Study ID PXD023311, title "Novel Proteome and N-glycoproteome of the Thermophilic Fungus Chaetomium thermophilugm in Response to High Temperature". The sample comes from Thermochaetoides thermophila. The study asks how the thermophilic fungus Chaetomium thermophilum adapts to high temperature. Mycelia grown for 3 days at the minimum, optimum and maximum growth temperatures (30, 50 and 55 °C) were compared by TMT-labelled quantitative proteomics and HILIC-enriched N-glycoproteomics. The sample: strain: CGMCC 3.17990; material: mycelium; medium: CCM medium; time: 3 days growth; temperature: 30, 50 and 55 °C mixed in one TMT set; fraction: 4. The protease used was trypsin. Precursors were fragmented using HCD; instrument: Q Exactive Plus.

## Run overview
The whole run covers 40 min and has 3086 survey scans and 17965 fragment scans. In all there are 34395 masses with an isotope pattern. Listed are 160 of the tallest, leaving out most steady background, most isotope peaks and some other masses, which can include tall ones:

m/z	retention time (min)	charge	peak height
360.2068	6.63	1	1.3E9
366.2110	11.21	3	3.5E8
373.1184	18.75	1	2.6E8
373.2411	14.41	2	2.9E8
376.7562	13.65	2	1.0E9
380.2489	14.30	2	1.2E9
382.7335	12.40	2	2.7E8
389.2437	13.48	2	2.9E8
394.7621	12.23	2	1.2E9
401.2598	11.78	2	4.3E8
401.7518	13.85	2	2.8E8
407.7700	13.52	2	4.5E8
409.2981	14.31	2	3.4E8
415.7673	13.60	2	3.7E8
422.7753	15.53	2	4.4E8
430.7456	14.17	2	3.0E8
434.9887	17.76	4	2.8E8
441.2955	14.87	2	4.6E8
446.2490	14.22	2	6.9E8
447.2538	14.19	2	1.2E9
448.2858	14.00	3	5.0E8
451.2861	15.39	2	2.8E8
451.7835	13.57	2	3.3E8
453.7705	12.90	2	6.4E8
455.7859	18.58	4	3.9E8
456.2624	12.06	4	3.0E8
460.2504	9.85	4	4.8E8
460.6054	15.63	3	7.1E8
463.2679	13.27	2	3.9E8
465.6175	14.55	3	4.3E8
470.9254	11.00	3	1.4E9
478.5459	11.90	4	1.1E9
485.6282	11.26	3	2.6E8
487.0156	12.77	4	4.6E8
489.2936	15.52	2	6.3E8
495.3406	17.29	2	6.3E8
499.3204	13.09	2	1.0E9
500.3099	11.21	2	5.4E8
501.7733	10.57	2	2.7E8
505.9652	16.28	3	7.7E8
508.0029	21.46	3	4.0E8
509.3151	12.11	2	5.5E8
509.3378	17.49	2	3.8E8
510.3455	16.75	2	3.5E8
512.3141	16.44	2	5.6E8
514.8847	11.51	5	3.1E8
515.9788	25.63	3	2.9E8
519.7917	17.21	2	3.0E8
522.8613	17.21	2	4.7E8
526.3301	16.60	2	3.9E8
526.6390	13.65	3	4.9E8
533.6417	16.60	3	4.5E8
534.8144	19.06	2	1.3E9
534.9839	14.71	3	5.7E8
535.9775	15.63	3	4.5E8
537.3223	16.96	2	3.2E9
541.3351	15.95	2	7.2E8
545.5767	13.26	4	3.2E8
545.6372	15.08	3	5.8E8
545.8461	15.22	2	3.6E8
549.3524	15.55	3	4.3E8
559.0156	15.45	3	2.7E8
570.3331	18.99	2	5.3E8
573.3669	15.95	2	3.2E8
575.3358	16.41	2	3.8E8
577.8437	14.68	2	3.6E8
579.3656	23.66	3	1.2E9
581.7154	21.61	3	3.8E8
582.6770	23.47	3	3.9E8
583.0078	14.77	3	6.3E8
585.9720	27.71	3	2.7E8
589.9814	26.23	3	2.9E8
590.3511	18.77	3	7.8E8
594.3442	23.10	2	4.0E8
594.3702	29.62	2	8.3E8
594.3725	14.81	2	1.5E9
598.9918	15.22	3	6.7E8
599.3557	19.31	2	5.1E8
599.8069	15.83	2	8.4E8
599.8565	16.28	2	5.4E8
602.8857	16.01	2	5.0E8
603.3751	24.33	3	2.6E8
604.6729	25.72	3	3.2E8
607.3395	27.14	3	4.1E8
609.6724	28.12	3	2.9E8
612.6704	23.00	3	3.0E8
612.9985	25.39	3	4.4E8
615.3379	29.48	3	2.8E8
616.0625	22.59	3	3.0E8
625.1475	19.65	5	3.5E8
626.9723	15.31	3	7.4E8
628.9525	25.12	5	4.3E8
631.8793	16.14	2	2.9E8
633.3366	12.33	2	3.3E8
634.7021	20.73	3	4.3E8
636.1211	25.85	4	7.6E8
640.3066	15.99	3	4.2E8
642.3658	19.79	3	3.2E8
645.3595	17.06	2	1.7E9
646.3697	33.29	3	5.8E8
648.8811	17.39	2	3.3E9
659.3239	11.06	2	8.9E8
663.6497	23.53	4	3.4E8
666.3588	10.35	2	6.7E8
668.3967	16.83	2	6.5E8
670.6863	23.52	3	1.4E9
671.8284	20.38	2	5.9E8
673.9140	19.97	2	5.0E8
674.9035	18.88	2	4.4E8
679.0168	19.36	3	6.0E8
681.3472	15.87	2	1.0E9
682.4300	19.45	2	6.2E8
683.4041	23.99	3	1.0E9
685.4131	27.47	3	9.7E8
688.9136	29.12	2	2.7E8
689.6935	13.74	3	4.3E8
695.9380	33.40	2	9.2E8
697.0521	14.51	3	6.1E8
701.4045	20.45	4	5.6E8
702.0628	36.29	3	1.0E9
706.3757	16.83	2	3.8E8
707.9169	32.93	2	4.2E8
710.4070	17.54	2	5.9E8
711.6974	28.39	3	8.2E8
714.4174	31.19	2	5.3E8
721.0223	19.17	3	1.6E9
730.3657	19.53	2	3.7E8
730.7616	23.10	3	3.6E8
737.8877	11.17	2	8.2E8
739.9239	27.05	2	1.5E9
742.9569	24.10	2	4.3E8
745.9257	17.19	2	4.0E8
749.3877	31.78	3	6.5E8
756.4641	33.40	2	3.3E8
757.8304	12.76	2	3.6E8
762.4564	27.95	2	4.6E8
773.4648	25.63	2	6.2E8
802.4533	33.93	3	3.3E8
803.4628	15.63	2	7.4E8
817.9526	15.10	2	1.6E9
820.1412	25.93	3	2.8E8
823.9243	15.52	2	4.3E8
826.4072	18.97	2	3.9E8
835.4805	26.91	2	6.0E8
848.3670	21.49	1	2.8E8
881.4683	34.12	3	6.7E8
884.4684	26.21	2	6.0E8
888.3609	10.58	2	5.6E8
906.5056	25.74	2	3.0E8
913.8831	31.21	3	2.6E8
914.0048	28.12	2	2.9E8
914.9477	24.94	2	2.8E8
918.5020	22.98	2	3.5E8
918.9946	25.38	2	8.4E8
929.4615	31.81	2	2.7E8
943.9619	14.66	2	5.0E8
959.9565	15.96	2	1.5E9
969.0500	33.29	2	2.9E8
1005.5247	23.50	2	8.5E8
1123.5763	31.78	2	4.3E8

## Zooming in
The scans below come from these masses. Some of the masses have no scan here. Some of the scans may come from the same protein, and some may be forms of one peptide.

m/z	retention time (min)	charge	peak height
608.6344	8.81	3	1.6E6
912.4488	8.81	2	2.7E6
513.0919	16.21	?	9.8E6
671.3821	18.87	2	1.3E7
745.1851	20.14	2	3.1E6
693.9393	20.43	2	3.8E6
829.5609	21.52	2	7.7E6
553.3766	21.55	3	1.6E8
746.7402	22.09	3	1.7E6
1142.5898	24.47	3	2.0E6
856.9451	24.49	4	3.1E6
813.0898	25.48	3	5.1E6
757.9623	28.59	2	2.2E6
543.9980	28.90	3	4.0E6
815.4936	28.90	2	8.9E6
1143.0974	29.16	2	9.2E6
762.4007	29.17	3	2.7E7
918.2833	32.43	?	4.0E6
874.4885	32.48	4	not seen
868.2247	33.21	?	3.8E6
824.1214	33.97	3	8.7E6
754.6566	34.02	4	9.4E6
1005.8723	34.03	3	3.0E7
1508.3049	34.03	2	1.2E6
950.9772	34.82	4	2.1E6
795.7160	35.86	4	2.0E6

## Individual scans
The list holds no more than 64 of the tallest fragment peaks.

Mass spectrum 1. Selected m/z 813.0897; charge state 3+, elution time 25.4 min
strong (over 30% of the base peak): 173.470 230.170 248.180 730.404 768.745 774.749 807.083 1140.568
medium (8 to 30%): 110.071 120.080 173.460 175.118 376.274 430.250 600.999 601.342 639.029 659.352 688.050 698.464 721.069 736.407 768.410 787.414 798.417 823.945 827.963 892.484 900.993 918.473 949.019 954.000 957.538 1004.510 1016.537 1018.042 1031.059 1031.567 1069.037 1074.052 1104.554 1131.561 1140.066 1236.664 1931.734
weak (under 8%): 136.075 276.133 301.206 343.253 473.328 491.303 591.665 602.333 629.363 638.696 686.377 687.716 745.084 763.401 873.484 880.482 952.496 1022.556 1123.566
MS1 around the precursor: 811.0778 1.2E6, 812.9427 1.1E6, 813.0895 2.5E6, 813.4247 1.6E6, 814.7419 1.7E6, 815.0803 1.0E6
Annotated peaks:
imm F	120.08
whole tag	230.17
b(1)	301.21
b(2)	430.25
b(4)	602.33
b(5)	659.35
b(6)	730.40
b(7)	787.41
precursor-H2O 3+	807.08
b(12)-NH3 2+	827.96
b(13)-NH3 2+	892.48
b(13) 2+	900.99
y(14) 2+	918.47
b(14)-NH3 2+	949.02
y(15) 2+	954.00
b(14) 2+	957.54
y(16) 2+	1004.51
b(15)-NH3 2+	1022.56
b(15) 2+	1031.06
b(15) 2+ isotope	1031.57
y(17) 2+	1069.04
y(7)	1123.57
y(8)	1236.66
Proposed sequence: [TMT6plex]-AETAGAGREEIK[TMT6plex]ELFQDD, 99%
Protein: B30.2/SPRY domain-containing protein (CTHT_0038150, G0S8A7, Chaetomium thermophilum)

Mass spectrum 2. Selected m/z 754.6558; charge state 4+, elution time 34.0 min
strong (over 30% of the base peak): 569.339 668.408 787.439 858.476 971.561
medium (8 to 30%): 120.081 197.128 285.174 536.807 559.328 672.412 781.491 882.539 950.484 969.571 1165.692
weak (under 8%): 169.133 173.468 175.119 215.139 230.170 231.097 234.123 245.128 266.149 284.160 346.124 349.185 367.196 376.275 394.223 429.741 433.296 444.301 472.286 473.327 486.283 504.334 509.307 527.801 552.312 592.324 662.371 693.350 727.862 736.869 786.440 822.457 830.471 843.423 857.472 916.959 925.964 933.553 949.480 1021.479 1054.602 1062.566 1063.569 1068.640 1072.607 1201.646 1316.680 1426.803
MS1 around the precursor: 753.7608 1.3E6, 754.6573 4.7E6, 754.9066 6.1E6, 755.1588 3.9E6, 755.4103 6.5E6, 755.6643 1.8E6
Annotated peaks:
imm F	120.08
internal PV-CO	169.13
y(1)	175.12
internal PV	197.13
internal LT	215.14
whole tag	230.17
internal TE	231.10
internal FP	245.13
internal PVS-H2O	266.15
internal PVS	284.16
y(5) 2+	285.17
internal TED	346.12
b(2)	444.30
y(4)	472.29
y(5)-NH3	552.31
b(3)	559.33
y(5)	569.34
y(6)	668.41
b(4)	672.41
y(7)	781.49
b(5)	787.44
b(6)	858.48
y(8)	882.54
y(9)	969.57
b(7)	971.56
b(8)-H2O	1054.60
y(10)	1068.64
b(8)	1072.61
y(11)	1165.69
b(9)	1201.65
b(10)	1316.68
y(13)	1426.80
Proposed sequence: [TMT6plex]-TIDIDALTEDSSVNFPVSTLVPPTVR, 99%
Protein: Actin-related protein 2/3 complex subunit 5 (CTHT_0005540, G0RY60, Chaetomium thermophilum)

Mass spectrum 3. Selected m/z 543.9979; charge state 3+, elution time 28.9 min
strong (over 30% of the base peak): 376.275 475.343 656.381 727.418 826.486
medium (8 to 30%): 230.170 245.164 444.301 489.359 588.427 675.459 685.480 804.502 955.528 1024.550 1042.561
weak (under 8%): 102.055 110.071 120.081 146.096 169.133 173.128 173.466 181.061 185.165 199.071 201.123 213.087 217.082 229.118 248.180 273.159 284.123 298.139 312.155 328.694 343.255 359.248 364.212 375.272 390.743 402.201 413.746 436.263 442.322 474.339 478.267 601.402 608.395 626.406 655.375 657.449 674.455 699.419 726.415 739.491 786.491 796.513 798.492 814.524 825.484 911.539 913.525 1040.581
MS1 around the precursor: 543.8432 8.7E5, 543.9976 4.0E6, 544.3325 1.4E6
Annotated peaks:
imm E	102.06
internal SL-CO	173.13
internal ES-H2O	199.07
internal SL	201.12
internal PD	213.09
internal ES	217.08
internal VE	229.12
whole tag	230.17
internal PDA	284.12
b(1)	343.26
y(1)-NH3	359.25
y(1)	376.28
b(2)	444.30
y(2)	475.34
y(3)	588.43
b(4)	656.38
y(4)-H2O	657.45
y(4)	675.46
a(5)	699.42
b(5)	727.42
y(5)-H2O	786.49
a(6)	798.49
y(5)	804.50
b(6)	826.49
b(7)	955.53
b(8)-H2O	1024.55
b(8)	1042.56
Proposed sequence: [TMT6plex]-ITPDAVESLVK[TMT6plex], 99%
Protein: Replication factor C subunit 3 (CTHT_0000720, G0RYV6, Chaetomium thermophilum)

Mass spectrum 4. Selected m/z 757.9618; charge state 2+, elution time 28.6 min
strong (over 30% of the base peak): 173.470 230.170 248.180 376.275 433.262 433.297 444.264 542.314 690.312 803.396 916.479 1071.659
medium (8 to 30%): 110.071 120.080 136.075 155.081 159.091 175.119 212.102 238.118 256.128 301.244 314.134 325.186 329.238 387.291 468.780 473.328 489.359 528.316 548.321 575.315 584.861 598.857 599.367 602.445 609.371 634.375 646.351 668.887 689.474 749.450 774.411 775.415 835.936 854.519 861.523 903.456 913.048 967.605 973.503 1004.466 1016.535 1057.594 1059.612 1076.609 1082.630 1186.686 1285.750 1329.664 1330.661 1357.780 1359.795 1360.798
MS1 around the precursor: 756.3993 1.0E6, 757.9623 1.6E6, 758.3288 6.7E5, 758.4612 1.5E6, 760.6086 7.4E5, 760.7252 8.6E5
Annotated peaks:
whole tag	230.17
a(1)	301.24
b(1)	329.24
y(1)	376.28
b(2)	444.26
y(2)	548.32
precursor-NH3 2+	749.45
b(6)	854.52
y(5)	861.52
b(7)	967.61
y(7)	1071.66
y(8)	1186.69
Proposed sequence: [TMT6plex]-VDPISLID[Carbamidomethyl]K[TMT6plex], 90%
Protein: 5-methyltetrahydropteroyltriglutamate--homocysteine S-methyltransferase (CTHT_0023250, G0S4R4, Chaetomium thermophilum)

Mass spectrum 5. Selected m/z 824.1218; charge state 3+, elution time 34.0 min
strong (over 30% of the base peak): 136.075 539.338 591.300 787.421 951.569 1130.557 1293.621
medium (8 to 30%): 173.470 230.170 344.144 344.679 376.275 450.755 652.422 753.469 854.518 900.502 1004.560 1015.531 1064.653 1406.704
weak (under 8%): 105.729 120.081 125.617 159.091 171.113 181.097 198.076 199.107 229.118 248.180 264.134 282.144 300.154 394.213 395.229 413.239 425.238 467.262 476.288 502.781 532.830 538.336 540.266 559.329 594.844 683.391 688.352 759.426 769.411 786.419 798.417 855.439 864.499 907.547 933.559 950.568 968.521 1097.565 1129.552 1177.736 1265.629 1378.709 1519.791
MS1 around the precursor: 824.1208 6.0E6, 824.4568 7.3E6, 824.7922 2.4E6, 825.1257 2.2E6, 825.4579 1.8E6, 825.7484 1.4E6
Annotated peaks:
imm Y	136.08
internal PT-CO	171.11
internal PT-H2O	181.10
internal PT	199.11
internal LD	229.12
whole tag	230.17
internal PTT-H2O	282.14
internal PTT	300.15
internal LDD	344.14
y(1)	376.28
internal LPTT	413.24
internal PVLD	425.24
y(6) 2+	476.29
y(7) 2+	532.83
y(2)	539.34
internal PVLDD	540.27
b(3)	591.30
y(3)	652.42
b(4)	688.35
y(4)	753.47
a(5)	759.43
b(5)-H2O	769.41
b(5)	787.42
y(5)	854.52
b(6)	900.50
y(6)-H2O	933.56
y(6)	951.57
b(7)	1015.53
y(7)	1064.65
b(8)	1130.56
y(8)	1177.74
a(9)	1265.63
b(9)	1293.62
a(10)	1378.71
b(10)	1406.70
b(11)	1519.79
Proposed sequence: [TMT6plex]-TMEPVLDDYILPTTLYK[TMT6plex], 99%
Protein: MYND-type domain-containing protein (CTHT_0018760, G0S2W8, Chaetomium thermophilum)

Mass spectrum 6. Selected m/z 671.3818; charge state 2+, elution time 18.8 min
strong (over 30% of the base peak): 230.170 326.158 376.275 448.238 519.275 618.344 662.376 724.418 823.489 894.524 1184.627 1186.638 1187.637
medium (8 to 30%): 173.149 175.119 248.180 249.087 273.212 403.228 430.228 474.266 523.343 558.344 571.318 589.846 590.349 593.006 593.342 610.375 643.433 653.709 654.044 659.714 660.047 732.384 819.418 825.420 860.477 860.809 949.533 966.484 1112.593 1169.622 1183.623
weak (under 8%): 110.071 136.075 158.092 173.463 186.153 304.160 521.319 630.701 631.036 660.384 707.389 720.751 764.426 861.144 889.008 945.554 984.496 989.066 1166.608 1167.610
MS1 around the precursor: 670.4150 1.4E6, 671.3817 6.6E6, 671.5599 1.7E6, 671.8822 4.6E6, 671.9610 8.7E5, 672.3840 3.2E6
Annotated peaks:
whole tag	230.17
y(1)	376.28
b(1)	448.24
b(2)	519.28
y(2)	523.34
a(3)	590.35
y(3)	610.38
b(3)	618.34
precursor-H2O 2+	662.38
y(4)-NH3	707.39
y(4)	724.42
b(4)	732.38
b(5)	819.42
y(5)	823.49
y(6)	894.52
b(6)	966.48
Proposed sequence: [TMT6plex]-W[Dioxidation]AVNSFK[TMT6plex], 90%
Protein: 5-methyltetrahydropteroyltriglutamate--homocysteine S-methyltransferase (CTHT_0023250, G0S4R4, Chaetomium thermophilum)

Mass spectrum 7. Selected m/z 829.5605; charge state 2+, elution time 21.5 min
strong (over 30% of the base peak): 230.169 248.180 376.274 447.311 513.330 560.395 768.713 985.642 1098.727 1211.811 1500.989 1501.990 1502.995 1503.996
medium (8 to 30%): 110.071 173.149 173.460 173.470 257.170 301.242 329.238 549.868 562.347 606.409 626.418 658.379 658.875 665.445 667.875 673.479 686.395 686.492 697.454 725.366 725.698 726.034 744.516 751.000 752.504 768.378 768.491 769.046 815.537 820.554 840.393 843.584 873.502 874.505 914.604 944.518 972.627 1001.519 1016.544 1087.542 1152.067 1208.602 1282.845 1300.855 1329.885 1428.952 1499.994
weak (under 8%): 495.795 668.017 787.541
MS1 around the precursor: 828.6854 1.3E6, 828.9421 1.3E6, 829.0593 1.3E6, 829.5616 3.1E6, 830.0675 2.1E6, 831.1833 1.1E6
Annotated peaks:
whole tag	230.17
a(1)	301.24
b(1)	329.24
y(1)	376.27
y(2)	447.31
b(6) 2+	549.87
y(3)	560.40
b(7) 2+	606.41
y(8) 2+	665.45
y(4)	673.48
b(2)	686.49
y(5)	744.52
a(3)	787.54
b(3)	815.54
precursor-H2O 2+	820.55
y(6)	843.58
b(4)	914.60
y(7)	972.63
b(5)	985.64
b(6)	1098.73
b(7)	1211.81
b(8)	1282.85
y(8)	1329.89
Proposed sequence: [TMT6plex]-VK[TMT6plex]EVAILAK[TMT6plex], 99%
Protein: 5-methyltetrahydropteroyltriglutamate--homocysteine S-methyltransferase (CTHT_0023250, G0S4R4, Chaetomium thermophilum)

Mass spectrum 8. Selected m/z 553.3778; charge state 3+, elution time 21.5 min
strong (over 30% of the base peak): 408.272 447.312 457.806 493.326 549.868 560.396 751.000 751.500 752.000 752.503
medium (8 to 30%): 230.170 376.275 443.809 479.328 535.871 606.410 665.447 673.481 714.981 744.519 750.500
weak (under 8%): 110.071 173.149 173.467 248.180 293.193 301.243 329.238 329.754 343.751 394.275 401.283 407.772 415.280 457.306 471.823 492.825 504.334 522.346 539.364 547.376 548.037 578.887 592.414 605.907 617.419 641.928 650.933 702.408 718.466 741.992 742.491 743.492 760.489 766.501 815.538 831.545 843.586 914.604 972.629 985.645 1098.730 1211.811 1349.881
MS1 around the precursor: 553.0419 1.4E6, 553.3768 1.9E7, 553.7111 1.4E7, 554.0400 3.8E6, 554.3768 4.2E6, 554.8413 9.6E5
The same neutral mass as scan 7, in a different charge state and at about the same time. Shared peaks include that scan's y(1), y(2), y(3), y(4), y(5), y(6), y(7) and y(8) 2+.
Annotated peaks:
whole tag	230.17
a(1)	301.24
b(1)	329.24
b(2) 2+	343.75
y(1)	376.28
b(3) 2+	408.27
y(2)	447.31
b(4) 2+	457.81
b(5) 2+	493.33
precursor-H2O 3+	547.38
b(6) 2+	549.87
y(3)	560.40
b(7) 2+	606.41
b(8) 2+	641.93
y(8) 2+	665.45
y(4)	673.48
y(5)	744.52
b(3)	815.54
y(6)	843.59
b(4)	914.60
y(7)	972.63
b(5)	985.65
b(6)	1098.73
b(7)	1211.81
Proposed sequence: [TMT6plex]-VK[TMT6plex]EVAILAK[TMT6plex], 99%
Protein: 5-methyltetrahydropteroyltriglutamate--homocysteine S-methyltransferase (CTHT_0023250, G0S4R4, Chaetomium thermophilum)

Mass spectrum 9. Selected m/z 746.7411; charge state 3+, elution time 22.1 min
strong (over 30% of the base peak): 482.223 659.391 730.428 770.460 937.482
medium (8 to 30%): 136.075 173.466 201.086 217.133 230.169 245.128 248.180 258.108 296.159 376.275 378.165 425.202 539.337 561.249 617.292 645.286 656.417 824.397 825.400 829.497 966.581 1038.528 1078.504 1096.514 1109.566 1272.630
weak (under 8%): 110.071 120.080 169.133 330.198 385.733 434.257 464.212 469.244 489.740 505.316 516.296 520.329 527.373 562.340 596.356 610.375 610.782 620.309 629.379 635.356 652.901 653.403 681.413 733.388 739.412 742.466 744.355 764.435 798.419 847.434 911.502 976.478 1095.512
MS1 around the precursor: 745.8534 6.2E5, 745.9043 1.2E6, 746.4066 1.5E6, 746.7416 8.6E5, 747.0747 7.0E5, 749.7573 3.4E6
Annotated peaks:
imm H	110.07
imm Y	136.08
whole tag	230.17
y(8) 2+	469.24
b(3)	527.37
b(4)	656.42
a(5)	742.47
b(5)	770.46
y(8)	937.48
b(7)	966.58
y(9)	1038.53
y(10)	1109.57
y(11)	1272.63
Proposed sequence: [TMT6plex]-LALENPVYATPTGH[Carbamidomethyl]ELAR, 30%; else [TMT6plex]-LALENPVYATPTGHE[Carbamidomethyl]LAR, 5%; else something unlisted, 65%
These differ only in where the modification sits.
Protein: Actin-related protein 2/3 complex subunit 5 (CTHT_0005540, G0RY60, Chaetomium thermophilum), if the peptide is right

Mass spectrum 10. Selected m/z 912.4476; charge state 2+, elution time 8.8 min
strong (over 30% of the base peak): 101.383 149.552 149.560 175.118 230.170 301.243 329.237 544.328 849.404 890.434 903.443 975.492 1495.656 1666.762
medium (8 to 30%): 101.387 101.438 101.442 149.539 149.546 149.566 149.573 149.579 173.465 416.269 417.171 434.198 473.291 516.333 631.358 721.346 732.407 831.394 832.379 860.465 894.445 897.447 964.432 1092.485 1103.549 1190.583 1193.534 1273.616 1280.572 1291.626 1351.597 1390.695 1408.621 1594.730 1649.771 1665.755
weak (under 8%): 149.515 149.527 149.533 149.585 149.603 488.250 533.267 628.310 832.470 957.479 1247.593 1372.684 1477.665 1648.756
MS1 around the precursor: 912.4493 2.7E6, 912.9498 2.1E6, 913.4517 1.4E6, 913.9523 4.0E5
Annotated peaks:
y(1)	175.12
whole tag	230.17
a(1)	301.24
b(1)	329.24
b(2)	416.27
y(4)-NH3	417.17
y(4)	434.20
b(3)	473.29
a(4)	516.33
y(5)	533.27
b(4)	544.33
b(5)	631.36
y(7)	721.35
b(6)	732.41
y(8)-H2O	831.39
y(8)-NH3	832.38
a(7)	832.47
y(8)	849.40
b(7)	860.47
precursor-H2O 2+	903.44
b(8)-H2O	957.48
y(9)	964.43
b(8)	975.49
y(10)	1092.49
b(9)	1103.55
b(10)	1190.58
y(11)	1193.53
b(11)-H2O	1273.62
y(12)	1280.57
b(11)	1291.63
y(13)	1351.60
b(12)-H2O	1372.68
b(12)	1390.70
y(14)	1408.62
y(15)	1495.66
b(15)	1649.77
Proposed sequence: [TMT6plex]-VSGASTQDQSTVSGDR, 99%
Protein: FCP1 homology domain-containing protein (CTHT_0056880, G0SCE0, Chaetomium thermophilum)

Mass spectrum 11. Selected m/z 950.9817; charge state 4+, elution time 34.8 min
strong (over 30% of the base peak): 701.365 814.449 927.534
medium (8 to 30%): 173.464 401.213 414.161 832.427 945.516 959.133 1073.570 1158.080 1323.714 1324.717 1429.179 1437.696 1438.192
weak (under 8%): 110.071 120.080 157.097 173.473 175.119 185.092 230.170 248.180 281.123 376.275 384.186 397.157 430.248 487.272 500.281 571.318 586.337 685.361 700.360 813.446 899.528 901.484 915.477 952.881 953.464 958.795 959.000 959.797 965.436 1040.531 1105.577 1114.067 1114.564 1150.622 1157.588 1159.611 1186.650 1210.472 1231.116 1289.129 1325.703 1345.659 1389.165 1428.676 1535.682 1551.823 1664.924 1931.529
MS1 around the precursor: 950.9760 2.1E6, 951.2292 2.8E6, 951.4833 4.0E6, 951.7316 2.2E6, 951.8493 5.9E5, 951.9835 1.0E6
Annotated peaks:
imm H	110.07
imm F	120.08
internal GV	157.10
y(1)	175.12
internal PS	185.09
whole tag	230.17
y(3)-NH3	384.19
y(3)	401.21
internal PSND	414.16
b(2)	430.25
b(3)	487.27
y(4)	500.28
y(5)	571.32
b(4)	586.34
y(6)	685.36
b(5)	701.37
b(6)	814.45
y(7)	832.43
y(15) 2+	901.48
b(7)	927.53
y(8)	945.52
y(24) 3+	958.80
y(16) 2+	959.00
y(24) 3+ isotope	959.13
y(17) 2+	1040.53
y(9)	1073.57
y(18) 2+	1114.07
y(18) 2+ isotope	1114.56
y(19) 2+	1157.59
y(19) 2+ isotope	1158.08
y(10)	1186.65
y(20) 2+	1231.12
y(11)	1323.71
y(11) isotope	1324.72
y(22) 2+	1345.66
y(23) 2+	1389.17
y(24)-H2O 2+	1428.68
y(24)-NH3 2+	1429.18
y(24) 2+	1437.70
y(24) 2+ isotope	1438.19
y(13)	1551.82
Proposed sequence: [TMT6plex]-EAGVDIIPSNDFSFYDHILDHIQLFNAVPER, 99%
Protein: 5-methyltetrahydropteroyltriglutamate--homocysteine S-methyltransferase (CTHT_0023250, G0S4R4, Chaetomium thermophilum)

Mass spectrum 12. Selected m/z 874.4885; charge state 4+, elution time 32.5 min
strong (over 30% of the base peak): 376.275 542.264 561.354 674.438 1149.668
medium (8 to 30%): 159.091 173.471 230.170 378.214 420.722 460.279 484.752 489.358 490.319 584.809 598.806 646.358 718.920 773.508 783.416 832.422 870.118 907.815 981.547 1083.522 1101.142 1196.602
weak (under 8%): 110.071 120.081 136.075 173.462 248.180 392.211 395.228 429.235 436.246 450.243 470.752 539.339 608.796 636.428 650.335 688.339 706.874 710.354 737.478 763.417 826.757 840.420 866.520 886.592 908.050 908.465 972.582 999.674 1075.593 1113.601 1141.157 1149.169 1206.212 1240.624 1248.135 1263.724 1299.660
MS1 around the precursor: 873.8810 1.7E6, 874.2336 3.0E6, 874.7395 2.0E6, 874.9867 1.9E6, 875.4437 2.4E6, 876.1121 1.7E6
Annotated peaks:
imm H	110.07
imm W	159.09
whole tag	230.17
y(1)	376.28
b(4) 2+	392.21
b(5) 2+	420.72
internal SLEV	429.24
b(2)	460.28
b(6) 2+	484.75
y(2)	490.32
b(7) 2+	542.26
y(3)	561.35
b(8) 2+	598.81
b(3)	646.36
y(4)	674.44
b(11)-H2O 2+	710.35
y(5)	773.51
b(4)	783.42
b(18) 3+	832.42
b(13) 2+	840.42
b(19) 3+	870.12
y(6)	886.59
b(20) 3+	907.82
y(12) 2+	908.05
y(13) 2+	972.58
y(7)	999.67
b(7)	1083.52
y(16) 2+	1101.14
y(17)-NH3 2+	1141.16
y(17) 2+	1149.67
b(8)	1196.60
y(18) 2+	1206.21
b(18) 2+	1248.14
y(19) 2+	1263.72
Proposed sequence: [TMT6plex]-MVWHGQDLPGSLEVK[TMT6plex]EDDLLVLANK[TMT6plex] via the M+1 peak, 99%
Protein: MYND-type domain-containing protein (CTHT_0018760, G0S2W8, Chaetomium thermophilum)

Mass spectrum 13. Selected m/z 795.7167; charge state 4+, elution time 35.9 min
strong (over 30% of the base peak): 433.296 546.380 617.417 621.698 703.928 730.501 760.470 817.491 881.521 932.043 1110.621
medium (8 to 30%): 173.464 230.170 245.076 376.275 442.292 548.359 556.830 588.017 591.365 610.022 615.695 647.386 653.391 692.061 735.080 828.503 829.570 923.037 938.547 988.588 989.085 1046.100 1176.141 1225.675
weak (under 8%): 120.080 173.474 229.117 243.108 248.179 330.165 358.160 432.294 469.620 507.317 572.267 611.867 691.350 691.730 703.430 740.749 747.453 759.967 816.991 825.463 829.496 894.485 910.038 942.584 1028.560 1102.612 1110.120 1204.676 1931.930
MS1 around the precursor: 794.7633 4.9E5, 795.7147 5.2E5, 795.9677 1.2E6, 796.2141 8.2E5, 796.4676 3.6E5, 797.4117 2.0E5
Annotated peaks:
internal LD	229.12
whole tag	230.17
internal NQ	243.11
internal DE	245.08
internal TLD	330.17
internal LDE	358.16
y(1)	376.28
y(2)	433.30
b(4) 2+	442.29
y(3)	546.38
b(8) 2+	611.87
y(4)	617.42
b(9) 2+	647.39
b(10) 2+	703.93
y(5)	730.50
b(11) 2+	760.47
b(12) 2+	817.49
y(6)	829.57
b(13) 2+	881.52
b(14)-H2O 2+	923.04
b(14) 2+	932.04
b(15) 2+	988.59
b(15) 2+ isotope	989.09
b(16) 2+	1046.10
b(17) 2+	1110.62
b(18) 2+	1176.14
y(9)	1204.68
b(19) 2+	1225.68
Proposed sequence: [TMT6plex]-APQK[TMT6plex]PNAGALLNQTLDEMVIAIGK[TMT6plex], 98%
Protein: Uncharacterized protein (CTHT_0071130, G0SFK2, Chaetomium thermophilum)

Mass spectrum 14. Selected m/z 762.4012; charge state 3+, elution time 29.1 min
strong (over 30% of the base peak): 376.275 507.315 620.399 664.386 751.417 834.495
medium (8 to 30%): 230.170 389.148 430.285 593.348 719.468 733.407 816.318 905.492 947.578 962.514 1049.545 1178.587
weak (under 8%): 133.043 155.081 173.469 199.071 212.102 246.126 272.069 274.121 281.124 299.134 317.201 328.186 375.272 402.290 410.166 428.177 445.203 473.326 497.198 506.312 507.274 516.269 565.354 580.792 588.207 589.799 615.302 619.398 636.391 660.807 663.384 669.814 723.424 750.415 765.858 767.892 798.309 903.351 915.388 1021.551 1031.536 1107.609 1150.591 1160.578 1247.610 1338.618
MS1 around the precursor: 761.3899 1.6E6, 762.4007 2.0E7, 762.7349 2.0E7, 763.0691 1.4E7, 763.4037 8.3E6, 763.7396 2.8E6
Annotated peaks:
imm C(cam)	133.04
internal PG	155.08
internal PGG	212.10
whole tag	230.17
internal C[Carbamidomethyl]L-CO	246.13
internal C[Carbamidomethyl]L	274.12
internal SPGG	299.13
b(1)	317.20
internal LDV	328.19
y(1)	376.28
internal C[Carbamidomethyl]LD	389.15
a(2)	402.29
internal PGGSE	428.18
b(2)	430.29
y(2)	507.32
a(3)	565.35
internal PGGSEC[Carbamidomethyl]	588.21
b(3)	593.35
y(3)	620.40
a(4)	636.39
b(4)	664.39
y(4)	719.47
a(5)	723.42
b(5)-H2O	733.41
b(5)	751.42
y(12) 2+	767.89
y(5)	834.50
b(7)	905.49
y(6)	947.58
b(8)	962.51
a(9)	1021.55
b(9)-H2O	1031.54
b(9)	1049.55
y(7)	1107.61
a(10)	1150.59
b(10)-H2O	1160.58
b(10)	1178.59
b(11)	1338.62
Proposed sequence: [TMT6plex]-SIYASPGGSEC[Carbamidomethyl]LDVLMK[TMT6plex], 99%
Protein: Actin-related protein 2/3 complex subunit 5 (CTHT_0005540, G0RY60, Chaetomium thermophilum)

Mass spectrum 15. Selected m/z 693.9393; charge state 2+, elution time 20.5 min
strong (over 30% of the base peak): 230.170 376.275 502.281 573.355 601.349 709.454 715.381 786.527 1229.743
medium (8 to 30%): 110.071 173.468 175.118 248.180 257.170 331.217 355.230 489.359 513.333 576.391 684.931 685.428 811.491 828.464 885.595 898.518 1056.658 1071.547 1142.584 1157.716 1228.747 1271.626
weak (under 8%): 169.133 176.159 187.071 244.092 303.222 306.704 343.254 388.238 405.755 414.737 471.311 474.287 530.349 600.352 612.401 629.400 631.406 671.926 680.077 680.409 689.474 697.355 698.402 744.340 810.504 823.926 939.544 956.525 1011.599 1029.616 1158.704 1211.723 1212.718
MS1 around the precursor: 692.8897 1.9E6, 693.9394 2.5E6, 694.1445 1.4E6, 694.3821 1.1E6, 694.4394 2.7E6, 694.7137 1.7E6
Annotated peaks:
whole tag	230.17
a(1)	303.22
b(1)	331.22
y(1)	376.28
b(2)	388.24
a(3)	474.29
y(2)	489.36
b(3)	502.28
a(4)	573.36
y(3)	576.39
b(4)	601.35
precursor-H2O 2+	684.93
precursor-NH3 2+	685.43
y(4)	689.47
b(5)	698.40
y(5)	786.53
b(6)	811.49
y(6)	885.60
b(7)	898.52
b(8)	1011.60
y(8)	1056.66
Proposed sequence: [TMT6plex]-TGNVPISLK[TMT6plex], 99%
Protein: MYND-type domain-containing protein (CTHT_0018760, G0S2W8, Chaetomium thermophilum)

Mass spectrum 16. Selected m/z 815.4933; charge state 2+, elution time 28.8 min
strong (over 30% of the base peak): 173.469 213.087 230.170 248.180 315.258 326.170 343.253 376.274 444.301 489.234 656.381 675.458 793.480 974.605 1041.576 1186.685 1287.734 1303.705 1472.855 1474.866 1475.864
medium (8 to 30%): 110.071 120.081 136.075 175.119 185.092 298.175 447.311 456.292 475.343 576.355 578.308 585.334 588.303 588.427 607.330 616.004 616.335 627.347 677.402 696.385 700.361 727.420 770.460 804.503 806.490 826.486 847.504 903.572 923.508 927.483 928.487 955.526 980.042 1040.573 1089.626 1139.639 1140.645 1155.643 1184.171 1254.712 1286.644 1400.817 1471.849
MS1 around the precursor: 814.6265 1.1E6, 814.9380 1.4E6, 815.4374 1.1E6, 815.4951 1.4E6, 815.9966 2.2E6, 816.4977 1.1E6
Same neutral mass as scan 3, in a different charge state and at about the same time. Shared peaks include that scan's b(5), b(6), b(7), y(1), y(2), y(3), y(4) and y(5).
Annotated peaks:
internal PD-CO	185.09
internal PD	213.09
whole tag	230.17
a(1)	315.26
b(1)	343.25
y(1)	376.27
b(2)	444.30
y(2)	475.34
y(9)-NH3 2+	585.33
y(3)	588.43
b(4)	656.38
y(4)	675.46
b(5)	727.42
y(5)	804.50
precursor-H2O 2+	806.49
b(6)	826.49
y(6)	903.57
b(7)	955.53
y(7)	974.61
y(8)	1089.63
b(9)	1155.64
y(9)	1186.69
b(10)	1254.71
y(10)	1287.73
Proposed sequence: [TMT6plex]-ITPDAVESLVK[TMT6plex], 99%
Protein: Replication factor C subunit 3 (CTHT_0000720, G0RYV6, Chaetomium thermophilum)

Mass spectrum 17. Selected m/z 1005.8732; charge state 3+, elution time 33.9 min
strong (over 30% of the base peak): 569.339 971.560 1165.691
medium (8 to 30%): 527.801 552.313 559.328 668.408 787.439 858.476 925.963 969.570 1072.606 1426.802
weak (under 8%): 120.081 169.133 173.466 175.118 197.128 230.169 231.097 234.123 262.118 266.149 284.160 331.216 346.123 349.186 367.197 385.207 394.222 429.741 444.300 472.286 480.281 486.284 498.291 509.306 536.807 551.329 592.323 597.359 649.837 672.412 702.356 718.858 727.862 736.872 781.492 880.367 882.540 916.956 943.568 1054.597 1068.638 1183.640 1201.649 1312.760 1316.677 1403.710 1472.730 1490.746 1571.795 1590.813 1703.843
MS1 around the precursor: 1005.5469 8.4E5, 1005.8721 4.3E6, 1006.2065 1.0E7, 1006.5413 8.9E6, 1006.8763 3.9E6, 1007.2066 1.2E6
The same neutral mass as scan 2, at another charge and at about the same time. The peaks in common include scan 2's y(5), y(6), y(7), y(8), y(9), y(10), y(11) and y(13).
Annotated peaks:
imm F	120.08
internal PV-CO	169.13
y(1)	175.12
internal PV	197.13
whole tag	230.17
internal TE	231.10
internal NF-CO	234.12
internal NF	262.12
internal PVS-H2O	266.15
internal PVS	284.16
b(1)	331.22
internal TED	346.12
internal PVST	385.21
b(2)	444.30
y(4)	472.29
internal PVSTL	498.29
y(5)-H2O	551.33
y(5)-NH3	552.31
b(3)	559.33
y(5)	569.34
internal PVSTLV	597.36
y(6)	668.41
b(4)	672.41
y(7)	781.49
b(5)	787.44
b(6)	858.48
y(8)	882.54
a(7)	943.57
y(9)	969.57
b(7)	971.56
b(8)-H2O	1054.60
y(10)	1068.64
b(8)	1072.61
y(11)	1165.69
b(9)-H2O	1183.64
b(9)	1201.65
y(12)	1312.76
b(10)	1316.68
b(11)	1403.71
y(13)	1426.80
b(12)-H2O	1472.73
b(12)	1490.75
b(13)-H2O	1571.80
b(14)	1703.84
Proposed sequence: [TMT6plex]-TIDIDALTEDSSVNFPVSTLVPPTVR, 99%
Protein: Actin-related protein 2/3 complex subunit 5 (CTHT_0005540, G0RY60, Chaetomium thermophilum)

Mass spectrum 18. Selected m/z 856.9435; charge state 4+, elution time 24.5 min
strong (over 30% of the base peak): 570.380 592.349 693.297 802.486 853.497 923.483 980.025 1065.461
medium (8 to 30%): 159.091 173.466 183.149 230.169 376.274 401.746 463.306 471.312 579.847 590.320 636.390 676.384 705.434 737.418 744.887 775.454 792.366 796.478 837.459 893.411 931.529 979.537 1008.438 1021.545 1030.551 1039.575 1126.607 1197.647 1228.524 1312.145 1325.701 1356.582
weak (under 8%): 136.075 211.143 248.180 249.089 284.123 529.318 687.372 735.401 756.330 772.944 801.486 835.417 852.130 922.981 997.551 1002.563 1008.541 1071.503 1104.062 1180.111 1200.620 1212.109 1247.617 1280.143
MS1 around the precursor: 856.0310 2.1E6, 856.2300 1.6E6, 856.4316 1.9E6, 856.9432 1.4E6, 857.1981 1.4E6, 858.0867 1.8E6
Annotated peaks:
internal PI-CO	183.15
internal PI	211.14
whole tag	230.17
internal TM[Oxidation]	249.09
y(1)	376.27
y(5) 2+	401.75
y(2)	463.31
b(3)	529.32
y(3)	592.35
b(4)	676.38
y(4)	705.43
b(9) 2+	737.42
b(10) 2+	772.94
b(5)	775.45
y(5)	802.49
b(11) 2+	837.46
b(13) 2+	923.48
y(6)	931.53
b(14) 2+	980.03
y(7)	1002.56
b(15)-H2O 2+	1021.55
b(15) 2+	1030.55
b(16) 2+	1104.06
y(9)-H2O	1200.62
b(18) 2+	1212.11
b(19) 2+	1247.62
b(20) 2+	1312.15
Proposed sequence: [TMT6plex]-VAEFVPEK[TMT6plex]DAEGDITM[Oxidation]TDAEPIESK[TMT6plex], 99%
Protein: FCP1 homology domain-containing protein (CTHT_0056880, G0SCE0, Chaetomium thermophilum)

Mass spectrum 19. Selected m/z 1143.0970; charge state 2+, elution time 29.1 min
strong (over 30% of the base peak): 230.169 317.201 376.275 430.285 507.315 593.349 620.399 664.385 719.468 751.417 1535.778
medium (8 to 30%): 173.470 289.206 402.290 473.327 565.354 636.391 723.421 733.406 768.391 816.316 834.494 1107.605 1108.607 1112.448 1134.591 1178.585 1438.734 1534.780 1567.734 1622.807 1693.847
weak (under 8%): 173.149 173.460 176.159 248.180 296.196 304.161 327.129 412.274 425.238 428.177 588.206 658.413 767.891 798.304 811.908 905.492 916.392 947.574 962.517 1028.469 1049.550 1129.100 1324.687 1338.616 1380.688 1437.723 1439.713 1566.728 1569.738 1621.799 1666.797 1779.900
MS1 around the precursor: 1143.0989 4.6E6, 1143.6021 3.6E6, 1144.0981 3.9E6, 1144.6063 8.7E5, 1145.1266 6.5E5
The same neutral mass as scan 14, at another charge and at about the same time. Recurring here: that scan's y(1), y(2), y(3), y(4), y(5), y(6), y(7) and y(12) 2+.
Annotated peaks:
whole tag	230.17
a(1)	289.21
b(1)	317.20
y(1)	376.28
a(2)	402.29
b(2)-H2O	412.27
internal PGGSE	428.18
b(2)	430.29
y(2)	507.32
a(3)	565.35
internal PGGSEC[Carbamidomethyl]	588.21
b(3)	593.35
y(3)	620.40
a(4)	636.39
b(4)	664.39
y(4)	719.47
a(5)	723.42
b(5)-H2O	733.41
b(5)	751.42
y(12) 2+	767.89
y(12) 2+ isotope	768.39
y(5)	834.49
b(7)	905.49
y(6)	947.57
b(8)	962.52
b(9)	1049.55
y(7)	1107.61
y(7) isotope	1108.61
precursor-NH3 2+	1134.59
b(10)	1178.59
b(11)	1338.62
y(11)	1437.72
y(11) isotope	1438.73
y(12)	1534.78
b(13)	1566.73
y(13)	1621.80
Proposed sequence: [TMT6plex]-SIYASPGGSEC[Carbamidomethyl]LDVLMK[TMT6plex], 99%
Protein: Actin-related protein 2/3 complex subunit 5 (CTHT_0005540, G0RY60, Chaetomium thermophilum)

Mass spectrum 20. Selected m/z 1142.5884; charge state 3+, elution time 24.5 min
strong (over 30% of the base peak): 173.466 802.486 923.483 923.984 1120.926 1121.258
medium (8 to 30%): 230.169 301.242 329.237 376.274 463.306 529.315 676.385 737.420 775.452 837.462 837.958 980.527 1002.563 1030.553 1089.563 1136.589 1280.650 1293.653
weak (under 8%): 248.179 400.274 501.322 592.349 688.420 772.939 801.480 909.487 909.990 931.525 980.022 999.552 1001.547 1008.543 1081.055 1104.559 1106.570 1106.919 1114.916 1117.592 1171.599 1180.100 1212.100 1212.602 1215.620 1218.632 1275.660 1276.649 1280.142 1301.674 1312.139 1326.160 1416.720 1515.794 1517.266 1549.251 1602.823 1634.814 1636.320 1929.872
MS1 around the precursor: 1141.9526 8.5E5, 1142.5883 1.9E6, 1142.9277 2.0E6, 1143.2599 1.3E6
Annotated peaks:
whole tag	230.17
a(1)	301.24
b(1)	329.24
y(1)	376.27
b(2)	400.27
y(2)	463.31
a(3)	501.32
b(3)	529.32
y(3)	592.35
b(4)	676.39
b(9) 2+	737.42
b(10) 2+	772.94
b(5)	775.45
y(5)	802.49
b(11) 2+	837.46
b(11) 2+ isotope	837.96
b(13) 2+	923.48
b(13) 2+ isotope	923.98
y(6)	931.53
b(14) 2+	980.02
b(14) 2+ isotope	980.53
b(7)	1001.55
y(7)	1002.56
b(15) 2+	1030.55
y(8)	1117.59
precursor-CH4SO 3+	1120.93
precursor-CH4SO 3+ isotope	1121.26
precursor-NH3 3+	1136.59
b(18) 2+	1212.10
y(18) 2+	1212.60
y(9)	1218.63
y(10)-CH4SO	1301.67
b(20) 2+	1312.14
Proposed sequence: [TMT6plex]-VAEFVPEK[TMT6plex]DAEGDITM[Oxidation]TDAEPIESK[TMT6plex] via the M+1 peak, 99%
Protein: FCP1 homology domain-containing protein (CTHT_0056880, G0SCE0, Chaetomium thermophilum)

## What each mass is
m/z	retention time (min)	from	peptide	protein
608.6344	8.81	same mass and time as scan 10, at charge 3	[TMT6plex]-VSGASTQDQSTVSGDR	FCP1 homology domain-containing protein (G0SCE0)
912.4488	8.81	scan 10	[TMT6plex]-VSGASTQDQSTVSGDR	FCP1 homology domain-containing protein (G0SCE0)
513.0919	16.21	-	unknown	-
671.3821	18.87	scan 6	[TMT6plex]-W[Dioxidation]AVNSFK[TMT6plex]	5-methyltetrahydropteroyltriglutamate--homocysteine S-methyltransferase (G0S4R4)
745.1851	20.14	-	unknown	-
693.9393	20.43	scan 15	[TMT6plex]-TGNVPISLK[TMT6plex]	MYND-type domain-containing protein (G0S2W8)
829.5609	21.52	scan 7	[TMT6plex]-VK[TMT6plex]EVAILAK[TMT6plex]	5-methyltetrahydropteroyltriglutamate--homocysteine S-methyltransferase (G0S4R4)
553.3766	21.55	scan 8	[TMT6plex]-VK[TMT6plex]EVAILAK[TMT6plex]	5-methyltetrahydropteroyltriglutamate--homocysteine S-methyltransferase (G0S4R4)
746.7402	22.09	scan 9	[TMT6plex]-LALENPVYATPTGH[Carbamidomethyl]ELAR (only a guess)	Actin-related protein 2/3 complex subunit 5 (G0RY60), if the peptide is right
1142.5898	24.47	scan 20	[TMT6plex]-VAEFVPEK[TMT6plex]DAEGDITM[Oxidation]TDAEPIESK[TMT6plex] via the M+1 peak	FCP1 homology domain-containing protein (G0SCE0)
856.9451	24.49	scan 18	[TMT6plex]-VAEFVPEK[TMT6plex]DAEGDITM[Oxidation]TDAEPIESK[TMT6plex]	FCP1 homology domain-containing protein (G0SCE0)
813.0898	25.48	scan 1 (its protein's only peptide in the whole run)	[TMT6plex]-AETAGAGREEIK[TMT6plex]ELFQDD	B30.2/SPRY domain-containing protein (G0S8A7) (rests on one peptide)
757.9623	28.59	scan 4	[TMT6plex]-VDPISLID[Carbamidomethyl]K[TMT6plex]	5-methyltetrahydropteroyltriglutamate--homocysteine S-methyltransferase (G0S4R4)
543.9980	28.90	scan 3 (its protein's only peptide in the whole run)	[TMT6plex]-ITPDAVESLVK[TMT6plex]	Replication factor C subunit 3 (G0RYV6) (rests on one peptide)
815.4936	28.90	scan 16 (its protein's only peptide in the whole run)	[TMT6plex]-ITPDAVESLVK[TMT6plex]	Replication factor C subunit 3 (G0RYV6) (rests on one peptide)
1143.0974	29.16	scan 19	[TMT6plex]-SIYASPGGSEC[Carbamidomethyl]LDVLMK[TMT6plex]	Actin-related protein 2/3 complex subunit 5 (G0RY60)
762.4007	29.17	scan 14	[TMT6plex]-SIYASPGGSEC[Carbamidomethyl]LDVLMK[TMT6plex]	Actin-related protein 2/3 complex subunit 5 (G0RY60)
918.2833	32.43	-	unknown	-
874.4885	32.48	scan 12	[TMT6plex]-MVWHGQDLPGSLEVK[TMT6plex]EDDLLVLANK[TMT6plex] via the M+1 peak	MYND-type domain-containing protein (G0S2W8)
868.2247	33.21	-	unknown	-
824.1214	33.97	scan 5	[TMT6plex]-TMEPVLDDYILPTTLYK[TMT6plex]	MYND-type domain-containing protein (G0S2W8)
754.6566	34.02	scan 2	[TMT6plex]-TIDIDALTEDSSVNFPVSTLVPPTVR	Actin-related protein 2/3 complex subunit 5 (G0RY60)
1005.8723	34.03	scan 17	[TMT6plex]-TIDIDALTEDSSVNFPVSTLVPPTVR	Actin-related protein 2/3 complex subunit 5 (G0RY60)
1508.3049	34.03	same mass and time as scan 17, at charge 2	[TMT6plex]-TIDIDALTEDSSVNFPVSTLVPPTVR	Actin-related protein 2/3 complex subunit 5 (G0RY60)
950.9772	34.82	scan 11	[TMT6plex]-EAGVDIIPSNDFSFYDHILDHIQLFNAVPER	5-methyltetrahydropteroyltriglutamate--homocysteine S-methyltransferase (G0S4R4)
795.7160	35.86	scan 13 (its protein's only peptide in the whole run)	[TMT6plex]-APQK[TMT6plex]PNAGALLNQTLDEMVIAIGK[TMT6plex]	Uncharacterized protein (G0SFK2) (rests on one peptide)

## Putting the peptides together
- Scans 2, 14, 17 and 19: 2 peptides of Actin-related protein 2/3 complex subunit 5 (CTHT_0005540, G0RY60, Chaetomium thermophilum). These scans cover residues 18-43 and 114-130 of its 206 residues. Scan 9 may belong here too.
- Scans 4, 6, 7, 8 and 11: 4 peptides of 5-methyltetrahydropteroyltriglutamate--homocysteine S-methyltransferase (CTHT_0023250, G0S4R4, Chaetomium thermophilum). These scans cover residues 52-82, 178-186, 361-369 and 631-637 of its 769 residues.
- Scans 5, 12 and 15: 3 peptides of MYND-type domain-containing protein (CTHT_0018760, G0S2W8, Chaetomium thermophilum). These scans cover residues 487-511, 891-907 and 1102-1110 of its 1298 residues.
- Scans 10, 18 and 20: 2 peptides of FCP1 homology domain-containing protein (CTHT_0056880, G0SCE0, Chaetomium thermophilum). These scans cover residues 177-192 and 226-250 of its 496 residues.